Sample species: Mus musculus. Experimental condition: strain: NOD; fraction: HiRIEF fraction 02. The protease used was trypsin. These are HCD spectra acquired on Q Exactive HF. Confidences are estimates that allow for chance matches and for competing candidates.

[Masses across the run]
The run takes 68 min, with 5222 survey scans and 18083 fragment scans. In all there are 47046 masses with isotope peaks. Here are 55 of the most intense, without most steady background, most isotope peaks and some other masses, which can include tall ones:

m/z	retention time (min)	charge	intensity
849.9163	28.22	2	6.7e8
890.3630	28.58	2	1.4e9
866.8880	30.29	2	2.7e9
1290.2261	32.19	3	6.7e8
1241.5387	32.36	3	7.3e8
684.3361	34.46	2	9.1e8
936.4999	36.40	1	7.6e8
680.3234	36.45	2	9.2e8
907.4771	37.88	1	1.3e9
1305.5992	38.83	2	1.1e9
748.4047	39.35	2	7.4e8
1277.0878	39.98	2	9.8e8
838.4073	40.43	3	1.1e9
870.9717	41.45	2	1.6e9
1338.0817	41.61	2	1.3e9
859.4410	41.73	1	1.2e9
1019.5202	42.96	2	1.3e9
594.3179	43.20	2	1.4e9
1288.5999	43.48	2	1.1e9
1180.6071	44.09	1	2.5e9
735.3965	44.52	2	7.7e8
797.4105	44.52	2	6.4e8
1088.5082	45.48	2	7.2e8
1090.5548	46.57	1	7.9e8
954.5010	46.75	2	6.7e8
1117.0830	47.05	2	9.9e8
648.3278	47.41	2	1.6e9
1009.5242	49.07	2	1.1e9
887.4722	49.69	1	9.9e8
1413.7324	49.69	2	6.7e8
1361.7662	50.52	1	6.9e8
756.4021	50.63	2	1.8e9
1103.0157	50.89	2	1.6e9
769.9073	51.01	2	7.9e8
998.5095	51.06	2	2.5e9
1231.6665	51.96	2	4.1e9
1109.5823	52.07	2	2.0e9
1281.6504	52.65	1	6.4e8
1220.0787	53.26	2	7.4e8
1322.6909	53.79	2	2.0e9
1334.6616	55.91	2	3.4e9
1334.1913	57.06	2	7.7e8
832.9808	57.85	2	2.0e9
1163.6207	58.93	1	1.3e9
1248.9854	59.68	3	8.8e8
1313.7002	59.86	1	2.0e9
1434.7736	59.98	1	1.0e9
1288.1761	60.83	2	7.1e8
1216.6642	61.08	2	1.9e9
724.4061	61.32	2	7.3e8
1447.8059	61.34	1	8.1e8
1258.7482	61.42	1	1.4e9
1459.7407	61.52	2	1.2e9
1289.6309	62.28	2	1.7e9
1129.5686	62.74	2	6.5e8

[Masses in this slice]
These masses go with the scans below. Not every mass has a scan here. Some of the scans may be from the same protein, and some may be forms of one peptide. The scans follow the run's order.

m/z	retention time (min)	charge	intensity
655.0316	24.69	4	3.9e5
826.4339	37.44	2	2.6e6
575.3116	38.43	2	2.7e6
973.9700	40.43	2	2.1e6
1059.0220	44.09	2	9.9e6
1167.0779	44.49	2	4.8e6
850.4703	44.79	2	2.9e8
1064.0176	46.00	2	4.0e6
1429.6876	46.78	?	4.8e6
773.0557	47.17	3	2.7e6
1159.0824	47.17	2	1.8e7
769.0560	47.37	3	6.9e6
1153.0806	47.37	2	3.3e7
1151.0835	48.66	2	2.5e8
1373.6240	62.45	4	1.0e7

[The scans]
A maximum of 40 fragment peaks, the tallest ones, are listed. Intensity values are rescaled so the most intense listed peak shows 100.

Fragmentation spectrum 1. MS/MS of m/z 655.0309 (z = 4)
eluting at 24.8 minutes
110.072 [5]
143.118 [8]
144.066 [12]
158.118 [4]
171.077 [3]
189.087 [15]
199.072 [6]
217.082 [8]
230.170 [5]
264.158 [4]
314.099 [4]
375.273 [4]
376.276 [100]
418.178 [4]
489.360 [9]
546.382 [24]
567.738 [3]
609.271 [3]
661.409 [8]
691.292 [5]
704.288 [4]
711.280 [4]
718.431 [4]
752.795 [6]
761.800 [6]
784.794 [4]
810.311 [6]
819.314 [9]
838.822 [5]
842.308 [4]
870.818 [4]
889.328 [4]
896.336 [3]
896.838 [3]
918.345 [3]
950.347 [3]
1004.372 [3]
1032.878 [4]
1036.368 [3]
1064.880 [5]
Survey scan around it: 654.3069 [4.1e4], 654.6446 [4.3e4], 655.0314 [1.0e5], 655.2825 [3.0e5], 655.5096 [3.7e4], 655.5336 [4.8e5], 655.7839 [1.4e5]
Suggested sequence: [TMT6plex]-DTDGDGRGDACDDDM[Oxidation]DGDGIK[TMT6plex]
Match confidence: 0.90
Source protein: Thrombospondin-4 (Thbs4, Q9Z1T2)
Ions assigned:
m/z 376.276: y1
m/z 546.382: y3
m/z 189.087: int TD-CO
m/z 819.314: b14++
m/z 489.360: y2
m/z 661.409: y4
m/z 217.082: int TD
m/z 761.800: b13++
m/z 752.795: b13-H2O++
m/z 199.072: int TD-H2O
m/z 810.311: b14-H2O++
m/z 230.170: whole tag
m/z 1064.880: b19++
m/z 718.431: y5
m/z 704.288: b12++
m/z 1036.368: b18++
m/z 950.347: b16++

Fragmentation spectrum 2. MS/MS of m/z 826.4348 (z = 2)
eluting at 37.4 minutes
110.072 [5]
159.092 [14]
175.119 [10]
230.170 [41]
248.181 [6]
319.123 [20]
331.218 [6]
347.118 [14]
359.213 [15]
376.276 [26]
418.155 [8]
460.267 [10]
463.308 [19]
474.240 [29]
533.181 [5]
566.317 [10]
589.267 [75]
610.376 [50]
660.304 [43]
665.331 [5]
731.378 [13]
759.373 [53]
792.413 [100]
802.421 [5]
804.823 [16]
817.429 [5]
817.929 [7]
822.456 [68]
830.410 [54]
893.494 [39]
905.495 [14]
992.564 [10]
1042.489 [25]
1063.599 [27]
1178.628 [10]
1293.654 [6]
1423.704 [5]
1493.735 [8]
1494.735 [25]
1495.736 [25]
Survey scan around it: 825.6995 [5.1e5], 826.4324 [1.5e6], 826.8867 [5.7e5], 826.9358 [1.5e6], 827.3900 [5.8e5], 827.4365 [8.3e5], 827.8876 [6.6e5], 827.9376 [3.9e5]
Suggested sequence: [TMT6plex]-EDDAVAPDFSK[TMT6plex]
Match confidence: 0.99
Source protein: Multimerin-1 (Mmrn1, B2RPV6)
Ions assigned:
m/z 589.267: b3
m/z 822.456: y5
m/z 830.410: b6
m/z 759.373: b5
m/z 610.376: y3
m/z 660.304: b4
m/z 230.170: whole tag
m/z 893.494: y6
m/z 474.240: b2
m/z 1063.599: y8
m/z 376.276: y1
m/z 1042.489: b8
m/z 463.308: y2
m/z 359.213: b1
m/z 731.378: a5
m/z 1178.628: y9
m/z 992.564: y7
m/z 817.929: precursor-H2O++ isotope
m/z 1293.654: y10
m/z 331.218: a1
m/z 817.429: precursor-H2O++

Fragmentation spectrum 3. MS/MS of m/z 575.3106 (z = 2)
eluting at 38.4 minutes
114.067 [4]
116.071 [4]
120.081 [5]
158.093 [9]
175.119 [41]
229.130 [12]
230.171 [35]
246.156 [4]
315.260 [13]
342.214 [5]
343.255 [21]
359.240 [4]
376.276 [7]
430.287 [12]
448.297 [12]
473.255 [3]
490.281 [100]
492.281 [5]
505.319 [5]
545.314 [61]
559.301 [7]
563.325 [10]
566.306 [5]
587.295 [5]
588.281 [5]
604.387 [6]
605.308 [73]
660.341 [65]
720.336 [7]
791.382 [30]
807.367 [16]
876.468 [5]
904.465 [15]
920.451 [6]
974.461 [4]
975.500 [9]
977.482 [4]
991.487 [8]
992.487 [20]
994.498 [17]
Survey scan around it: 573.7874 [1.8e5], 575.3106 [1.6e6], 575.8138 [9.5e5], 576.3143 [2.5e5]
Suggested sequence: [TMT6plex]-LSN[Deamidated]N[Deamidated]MLAR
Match confidence: 0.99
Source protein: Carboxypeptidase N subunit 2 (Cpn2, Q9DBB9)
Ions assigned:
m/z 490.281: y4
m/z 605.308: y5
m/z 660.341: b4
m/z 545.314: b3
m/z 175.119: y1
m/z 230.171: whole tag
m/z 791.382: b5
m/z 343.255: b1
m/z 807.367: y7
m/z 904.465: b6
m/z 315.260: a1
m/z 430.287: b2
m/z 229.130: y2-NH3
m/z 158.093: y1-NH3
m/z 975.500: b7
m/z 720.336: y6
m/z 566.306: precursor-H2O++
m/z 342.214: y3-NH3
m/z 588.281: y5-NH3
m/z 876.468: a6
m/z 359.240: y3
m/z 246.156: y2
m/z 473.255: y4-NH3

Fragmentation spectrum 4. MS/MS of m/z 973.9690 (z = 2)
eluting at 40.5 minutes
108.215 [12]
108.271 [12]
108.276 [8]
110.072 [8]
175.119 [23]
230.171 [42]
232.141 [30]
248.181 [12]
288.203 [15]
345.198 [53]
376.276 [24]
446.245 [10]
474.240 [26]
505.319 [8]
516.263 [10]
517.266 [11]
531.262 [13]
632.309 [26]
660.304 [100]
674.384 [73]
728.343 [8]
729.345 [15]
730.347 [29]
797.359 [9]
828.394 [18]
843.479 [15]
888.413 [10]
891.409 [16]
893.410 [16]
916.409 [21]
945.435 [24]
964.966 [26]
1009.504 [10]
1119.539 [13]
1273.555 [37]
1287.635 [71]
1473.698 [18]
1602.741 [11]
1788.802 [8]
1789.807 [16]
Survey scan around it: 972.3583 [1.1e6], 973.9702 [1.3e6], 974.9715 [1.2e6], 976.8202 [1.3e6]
Suggested sequence: [TMT6plex]-DEGEPAGSWDLTVEGR
Match confidence: 0.99
Source protein: Carboxypeptidase N subunit 2 (Cpn2, Q9DBB9)
Ions assigned:
m/z 660.304: b4
m/z 674.384: y6
m/z 1287.635: y12
m/z 345.198: b1
m/z 230.171: whole tag
m/z 1273.555: b10
m/z 232.141: y2
m/z 964.966: precursor-H2O++
m/z 632.309: a4
m/z 474.240: b2
m/z 175.119: y1
m/z 828.394: b6
m/z 1473.698: y14
m/z 1119.539: y10
m/z 531.262: b3
m/z 1602.741: y15
m/z 446.245: a2
m/z 728.343: y14-H2O++

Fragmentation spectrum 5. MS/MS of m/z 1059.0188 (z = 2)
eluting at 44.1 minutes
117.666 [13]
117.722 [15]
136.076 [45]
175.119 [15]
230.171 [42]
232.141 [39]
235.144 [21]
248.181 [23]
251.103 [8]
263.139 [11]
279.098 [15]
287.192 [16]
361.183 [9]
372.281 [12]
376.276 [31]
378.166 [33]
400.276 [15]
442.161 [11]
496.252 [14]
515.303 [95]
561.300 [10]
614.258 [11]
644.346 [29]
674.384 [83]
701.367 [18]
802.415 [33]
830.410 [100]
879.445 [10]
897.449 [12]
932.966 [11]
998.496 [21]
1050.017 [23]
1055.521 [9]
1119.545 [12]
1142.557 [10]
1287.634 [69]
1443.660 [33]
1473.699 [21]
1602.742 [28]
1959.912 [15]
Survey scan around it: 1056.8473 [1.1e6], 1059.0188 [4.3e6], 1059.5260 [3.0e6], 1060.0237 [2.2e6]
Relative to scan 4, the neutral mass is about 170.10 Da heavier. The peaks in common include scan 4's y1, y2, y6, y10, y12, y14 and y15. Shifted by that mass: scan 4's b1 to 515.303 (b3 here), b2 to 644.346 (b4 here), b3 to 701.367 (b5 here), b4 to 830.410 (b6 here), b6 to 998.496 (b8 here).
Suggested sequence: [TMT6plex]-GLDEGEPAGSWDLTVEGR
Match confidence: 0.99
Source protein: Carboxypeptidase N subunit 2 (Cpn2, Q9DBB9)
Ions assigned:
m/z 830.410: b6
m/z 515.303: b3
m/z 674.384: y6
m/z 1287.634: y12
m/z 230.171: whole tag
m/z 232.141: y2
m/z 802.415: a6
m/z 1443.660: b12
m/z 644.346: b4
m/z 1602.742: y15
m/z 1050.017: precursor-H2O++
m/z 998.496: b8
m/z 1473.699: y14
m/z 701.367: b5
m/z 287.192: b1
m/z 400.276: b2
m/z 175.119: y1
m/z 372.281: a2
m/z 1119.545: y10
m/z 614.258: int PAGSWD
m/z 1142.557: b10
m/z 561.300: y5
m/z 361.183: y3
m/z 1055.521: b9

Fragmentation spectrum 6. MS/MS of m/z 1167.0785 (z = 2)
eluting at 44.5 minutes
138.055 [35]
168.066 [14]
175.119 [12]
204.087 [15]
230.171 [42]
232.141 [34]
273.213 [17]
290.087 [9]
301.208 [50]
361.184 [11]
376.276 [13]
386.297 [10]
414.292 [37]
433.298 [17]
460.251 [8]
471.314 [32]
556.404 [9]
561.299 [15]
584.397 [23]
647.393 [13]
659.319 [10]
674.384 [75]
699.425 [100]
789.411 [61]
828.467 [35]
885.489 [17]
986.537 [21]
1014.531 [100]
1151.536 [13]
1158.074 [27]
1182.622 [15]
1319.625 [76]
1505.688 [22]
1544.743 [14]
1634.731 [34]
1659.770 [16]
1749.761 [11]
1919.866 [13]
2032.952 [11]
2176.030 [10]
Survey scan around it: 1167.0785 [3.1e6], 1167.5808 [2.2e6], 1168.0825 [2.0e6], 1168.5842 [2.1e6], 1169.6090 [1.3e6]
Relative to scan 5, the neutral mass is about 216.12 Da heavier. Shared peaks include that scan's y1, y2, y3, y5 and y6. Shifted by that mass: that scan's b12 to 1659.770 (b14 here).
Suggested sequence: [TMT6plex]-ALGLDEGEPAGSW[Dioxidation]DLTVEGR
Match confidence: 0.85
Alternative assignments: something else 0.15
Source protein: Carboxypeptidase N subunit 2 (Cpn2, Q9DBB9)
Ions assigned:
m/z 699.425: b5
m/z 1014.531: b8
m/z 1319.625: y12
m/z 674.384: y6
m/z 789.411: y7
m/z 301.208: b1
m/z 230.171: whole tag
m/z 414.292: b2
m/z 828.467: b6
m/z 232.141: y2
m/z 1634.731: y15
m/z 471.314: b3
m/z 1158.074: precursor-H2O++
m/z 584.397: b4
m/z 1505.688: y14
m/z 986.537: a8
m/z 273.213: a1
m/z 885.489: b7
m/z 1659.770: b14
m/z 1182.622: b10
m/z 561.299: y5
m/z 1544.743: b13
m/z 1151.536: y10
m/z 1919.866: y18
m/z 175.119: y1
m/z 361.184: y3
m/z 1749.761: y16
m/z 2032.952: y19
m/z 386.297: a2
m/z 556.404: a4
m/z 460.251: y4

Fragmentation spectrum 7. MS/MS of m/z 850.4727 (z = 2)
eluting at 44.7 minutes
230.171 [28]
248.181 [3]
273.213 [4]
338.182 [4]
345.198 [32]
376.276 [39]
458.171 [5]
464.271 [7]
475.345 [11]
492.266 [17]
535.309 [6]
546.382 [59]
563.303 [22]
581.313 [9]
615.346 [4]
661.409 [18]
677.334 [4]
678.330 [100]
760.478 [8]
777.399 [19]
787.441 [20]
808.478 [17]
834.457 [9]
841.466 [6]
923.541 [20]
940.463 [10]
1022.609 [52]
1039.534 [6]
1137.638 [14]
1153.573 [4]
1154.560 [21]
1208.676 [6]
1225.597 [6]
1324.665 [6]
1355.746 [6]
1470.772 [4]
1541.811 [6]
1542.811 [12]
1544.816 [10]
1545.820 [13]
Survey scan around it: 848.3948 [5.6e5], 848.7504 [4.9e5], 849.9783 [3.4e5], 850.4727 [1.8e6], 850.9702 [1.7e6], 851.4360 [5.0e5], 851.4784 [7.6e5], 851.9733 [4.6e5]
Suggested sequence: [TMT6plex]-DFAN[Deamidated]VYVDAVK[TMT6plex]
Match confidence: 0.99
Source protein: Apolipoprotein A-I (Apoa1, Q00623)
Ions assigned:
m/z 678.330: b4
m/z 546.382: y3
m/z 1022.609: y7
m/z 376.276: y1
m/z 345.198: b1
m/z 230.171: whole tag
m/z 563.303: b3
m/z 1154.560: b8
m/z 923.541: y6
m/z 777.399: b5
m/z 661.409: y4
m/z 492.266: b2
m/z 1137.638: y8
m/z 475.345: y2
m/z 940.463: b6
m/z 760.478: y5
m/z 464.271: a2
m/z 1324.665: b10
m/z 1355.746: y10
m/z 1208.676: y9
m/z 535.309: a3
m/z 1225.597: b9
m/z 1039.534: b7
m/z 841.466: precursor-H2O++

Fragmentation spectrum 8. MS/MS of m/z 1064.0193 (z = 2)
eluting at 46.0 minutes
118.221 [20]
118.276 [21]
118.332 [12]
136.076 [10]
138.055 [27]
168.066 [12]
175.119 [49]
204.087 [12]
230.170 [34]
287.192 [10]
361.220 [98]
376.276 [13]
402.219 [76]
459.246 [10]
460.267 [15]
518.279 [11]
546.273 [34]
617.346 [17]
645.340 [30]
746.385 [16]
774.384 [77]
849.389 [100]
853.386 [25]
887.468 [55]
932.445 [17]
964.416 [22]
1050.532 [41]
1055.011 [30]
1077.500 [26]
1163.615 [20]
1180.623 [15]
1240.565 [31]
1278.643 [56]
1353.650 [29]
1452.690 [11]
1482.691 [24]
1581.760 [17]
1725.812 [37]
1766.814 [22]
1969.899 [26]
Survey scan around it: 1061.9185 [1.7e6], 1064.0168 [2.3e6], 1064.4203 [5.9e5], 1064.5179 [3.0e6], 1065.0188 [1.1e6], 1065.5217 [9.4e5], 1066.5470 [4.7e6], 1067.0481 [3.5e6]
Suggested sequence: [TMT6plex]-GDGSVELYLDCAQADSVR
Match confidence: 0.99
Source protein: Thrombospondin-4 (Thbs4, Q9Z1T2)
Ions assigned:
m/z 849.389: y8
m/z 361.220: y3
m/z 774.384: b6
m/z 402.219: b2
m/z 1278.643: b10
m/z 887.468: b7
m/z 175.119: y1
m/z 1050.532: b8
m/z 1725.812: y16
m/z 230.170: whole tag
m/z 546.273: b4
m/z 1240.565: y11
m/z 645.340: b5
m/z 1055.011: precursor-H2O++
m/z 1353.650: y12
m/z 1077.500: y10
m/z 1482.691: y13
m/z 1766.814: b15
m/z 964.416: y9
m/z 1163.615: b9
m/z 1581.760: y14
m/z 617.346: a5
m/z 746.385: y7
m/z 518.279: a4
m/z 1452.690: b12
m/z 136.076: immonium Y
m/z 459.246: b3
m/z 287.192: b1

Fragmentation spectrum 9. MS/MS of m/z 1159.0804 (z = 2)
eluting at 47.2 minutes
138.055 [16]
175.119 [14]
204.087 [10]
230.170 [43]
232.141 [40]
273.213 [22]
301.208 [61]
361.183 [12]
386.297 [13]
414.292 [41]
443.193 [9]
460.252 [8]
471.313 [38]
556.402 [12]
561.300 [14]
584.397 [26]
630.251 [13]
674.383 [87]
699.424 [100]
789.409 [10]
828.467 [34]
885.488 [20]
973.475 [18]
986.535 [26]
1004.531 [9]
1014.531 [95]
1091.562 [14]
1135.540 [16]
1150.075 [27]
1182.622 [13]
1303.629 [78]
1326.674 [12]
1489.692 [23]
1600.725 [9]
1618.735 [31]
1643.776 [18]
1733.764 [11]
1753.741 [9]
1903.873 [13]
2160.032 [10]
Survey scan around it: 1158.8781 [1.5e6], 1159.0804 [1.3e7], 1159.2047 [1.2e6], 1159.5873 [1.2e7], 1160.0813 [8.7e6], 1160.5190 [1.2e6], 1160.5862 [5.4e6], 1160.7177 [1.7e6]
Against scan 6, this peptide measures about 16.00 Da lighter. The peaks in common include scan 6's b10, y1, y2, y3, y4, y5, y6 and y7. Moved by the same mass: that scan's b14 to 1643.776, y10 to 1135.540, y12 to 1303.629, y14 to 1489.692, y15 to 1618.735.
Suggested sequence: [TMT6plex]-ALGLDEGEPAGSW[Oxidation]DLTVEGR
Match confidence: 0.90
Source protein: Carboxypeptidase N subunit 2 (Cpn2, Q9DBB9)
Ions assigned:
m/z 699.424: b5
m/z 1014.531: b8
m/z 674.383: y6
m/z 1303.629: y12
m/z 301.208: b1
m/z 230.170: whole tag
m/z 414.292: b2
m/z 232.141: y2
m/z 471.313: b3
m/z 828.467: b6
m/z 1618.735: y15
m/z 1150.075: precursor-H2O++
m/z 584.397: b4
m/z 986.535: a8
m/z 1489.692: y14
m/z 273.213: a1
m/z 885.488: b7
m/z 973.475: y8-H2O
m/z 1643.776: b14
m/z 1135.540: y10
m/z 561.300: y5
m/z 175.119: y1
m/z 386.297: a2
m/z 1903.873: y18
m/z 1182.622: b10
m/z 630.251: int PAGSW[Oxidation]D
m/z 361.183: y3
m/z 1326.674: b12
m/z 556.402: a4
m/z 1733.764: y16
m/z 789.409: y7
m/z 1600.725: y15-H2O
m/z 460.252: y4

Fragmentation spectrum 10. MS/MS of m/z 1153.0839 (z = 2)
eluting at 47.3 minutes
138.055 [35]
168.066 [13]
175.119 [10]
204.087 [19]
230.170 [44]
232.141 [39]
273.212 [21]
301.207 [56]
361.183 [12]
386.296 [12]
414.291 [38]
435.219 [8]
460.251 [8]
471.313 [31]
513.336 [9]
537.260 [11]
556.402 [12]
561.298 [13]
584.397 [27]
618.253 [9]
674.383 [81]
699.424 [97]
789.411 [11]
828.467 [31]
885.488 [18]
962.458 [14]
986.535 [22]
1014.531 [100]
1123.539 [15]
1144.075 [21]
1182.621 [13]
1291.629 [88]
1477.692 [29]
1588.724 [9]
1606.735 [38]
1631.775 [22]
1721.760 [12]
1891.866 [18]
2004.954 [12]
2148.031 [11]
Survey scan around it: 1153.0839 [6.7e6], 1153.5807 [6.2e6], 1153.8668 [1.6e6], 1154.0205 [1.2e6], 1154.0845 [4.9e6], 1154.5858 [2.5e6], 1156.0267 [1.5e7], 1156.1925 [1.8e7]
Compared with scan 9, the neutral mass is about 11.99 Da lighter. Recurring here: scan 9's b10, y1, y2, y3, y4, y5, y6 and y7. Shifted by that mass: that scan's b14 to 1631.775, y10 to 1123.539, y12 to 1291.629, y14 to 1477.692, y15 to 1606.735.
Suggested sequence: [TMT6plex]-ALGLDEGEPAGSW[Trp->Kynurenin]DLTVEGR
Match confidence: 0.90
Source protein: Carboxypeptidase N subunit 2 (Cpn2, Q9DBB9)
Ions assigned:
m/z 1014.531: b8
m/z 699.424: b5
m/z 1291.629: y12
m/z 674.383: y6
m/z 301.207: b1
m/z 230.170: whole tag
m/z 232.141: y2
m/z 414.291: b2
m/z 1606.735: y15
m/z 828.467: b6
m/z 471.313: b3
m/z 1477.692: y14
m/z 584.397: b4
m/z 986.535: a8
m/z 1631.775: b14
m/z 1144.075: precursor-H2O++
m/z 273.212: a1
m/z 885.488: b7
m/z 1891.866: y18
m/z 1123.539: y10
m/z 962.458: y8-NH3
m/z 1182.621: b10
m/z 561.298: y5
m/z 2004.954: y19
m/z 1721.760: y16
m/z 361.183: y3
m/z 386.296: a2
m/z 556.402: a4
m/z 789.411: y7
m/z 175.119: y1
m/z 618.253: int PAGSW[Trp->Kynurenin]D
m/z 1588.724: y15-H2O
m/z 460.251: y4

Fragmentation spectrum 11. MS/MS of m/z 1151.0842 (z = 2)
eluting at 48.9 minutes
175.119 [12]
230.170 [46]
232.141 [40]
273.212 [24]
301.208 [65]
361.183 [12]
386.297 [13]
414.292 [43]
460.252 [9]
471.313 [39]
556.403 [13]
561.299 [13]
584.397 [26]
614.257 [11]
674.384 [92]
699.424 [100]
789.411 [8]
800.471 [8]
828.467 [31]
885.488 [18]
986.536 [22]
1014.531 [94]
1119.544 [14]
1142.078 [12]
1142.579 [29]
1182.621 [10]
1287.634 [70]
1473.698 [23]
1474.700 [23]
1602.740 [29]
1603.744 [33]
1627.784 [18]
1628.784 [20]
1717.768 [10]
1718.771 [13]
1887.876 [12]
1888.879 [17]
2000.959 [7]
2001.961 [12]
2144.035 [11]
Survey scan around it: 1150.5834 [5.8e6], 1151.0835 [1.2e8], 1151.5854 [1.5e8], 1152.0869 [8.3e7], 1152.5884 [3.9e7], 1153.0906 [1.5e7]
Against scan 10, this peptide measures about 4.00 Da lighter. Recurring here: that scan's b10, y1, y2, y3, y4, y5, y6 and y7. Moved by the same mass: scan 10's b14 to 1627.784, y10 to 1119.544, y12 to 1287.634, y14 to 1473.698, y15 to 1602.740.
Suggested sequence: [TMT6plex]-ALGLDEGEPAGSWDLTVEGR
Match confidence: 0.99
Source protein: Carboxypeptidase N subunit 2 (Cpn2, Q9DBB9)
Ions assigned:
m/z 699.424: b5
m/z 1014.531: b8
m/z 674.384: y6
m/z 1287.634: y12
m/z 301.208: b1
m/z 230.170: whole tag
m/z 414.292: b2
m/z 232.141: y2
m/z 471.313: b3
m/z 1603.744: y15 isotope
m/z 828.467: b6
m/z 1602.740: y15
m/z 1142.579: precursor-NH3++
m/z 584.397: b4
m/z 273.212: a1
m/z 1474.700: y14 isotope
m/z 1473.698: y14
m/z 986.536: a8
m/z 1628.784: b14 isotope
m/z 1627.784: b14
m/z 885.488: b7
m/z 1888.879: y18 isotope
m/z 1119.544: y10
m/z 386.297: a2
m/z 1718.771: y16 isotope
m/z 556.403: a4
m/z 561.299: y5
m/z 361.183: y3
m/z 1142.078: precursor-H2O++
m/z 2001.961: y19 isotope
m/z 175.119: y1
m/z 1887.876: y18
m/z 614.257: int PAGSWD
m/z 1717.768: y16
m/z 1182.621: b10
m/z 460.252: y4
m/z 789.411: y7
m/z 800.471: a6
m/z 2000.959: y19

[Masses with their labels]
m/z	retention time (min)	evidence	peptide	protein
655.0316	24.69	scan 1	[TMT6plex]-DTDGDGRGDACDDDM[Oxidation]DGDGIK[TMT6plex]	Thbs4
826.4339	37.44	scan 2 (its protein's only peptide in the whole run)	[TMT6plex]-EDDAVAPDFSK[TMT6plex]	Mmrn1 (rests on one peptide)
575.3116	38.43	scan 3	[TMT6plex]-LSN[Deamidated]N[Deamidated]MLAR	Cpn2
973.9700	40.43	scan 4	[TMT6plex]-DEGEPAGSWDLTVEGR	Cpn2
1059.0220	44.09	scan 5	[TMT6plex]-GLDEGEPAGSWDLTVEGR	Cpn2
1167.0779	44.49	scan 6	[TMT6plex]-ALGLDEGEPAGSW[Dioxidation]DLTVEGR	Cpn2
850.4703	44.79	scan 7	[TMT6plex]-DFAN[Deamidated]VYVDAVK[TMT6plex]	Apoa1
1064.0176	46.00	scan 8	[TMT6plex]-GDGSVELYLDCAQADSVR	Thbs4
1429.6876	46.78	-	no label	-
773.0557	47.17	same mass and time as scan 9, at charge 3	[TMT6plex]-ALGLDEGEPAGSW[Oxidation]DLTVEGR	Cpn2
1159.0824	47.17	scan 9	[TMT6plex]-ALGLDEGEPAGSW[Oxidation]DLTVEGR	Cpn2
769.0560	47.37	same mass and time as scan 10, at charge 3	[TMT6plex]-ALGLDEGEPAGSW[Trp->Kynurenin]DLTVEGR	Cpn2
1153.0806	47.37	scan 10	[TMT6plex]-ALGLDEGEPAGSW[Trp->Kynurenin]DLTVEGR	Cpn2
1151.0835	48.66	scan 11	[TMT6plex]-ALGLDEGEPAGSWDLTVEGR	Cpn2
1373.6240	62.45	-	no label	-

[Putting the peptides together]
- Scans 1 and 8: 2 peptides of Thrombospondin-4 (Thbs4, Q9Z1T2). These scans cover residues 139-156 and 558-578 of its 963 residues.
- Scans 3, 4, 5, 6, 9, 10 and 11: 4 peptides of Carboxypeptidase N subunit 2 (Cpn2, Q9DBB9). These scans cover residues 200-207 and 456-475 of its 547 residues.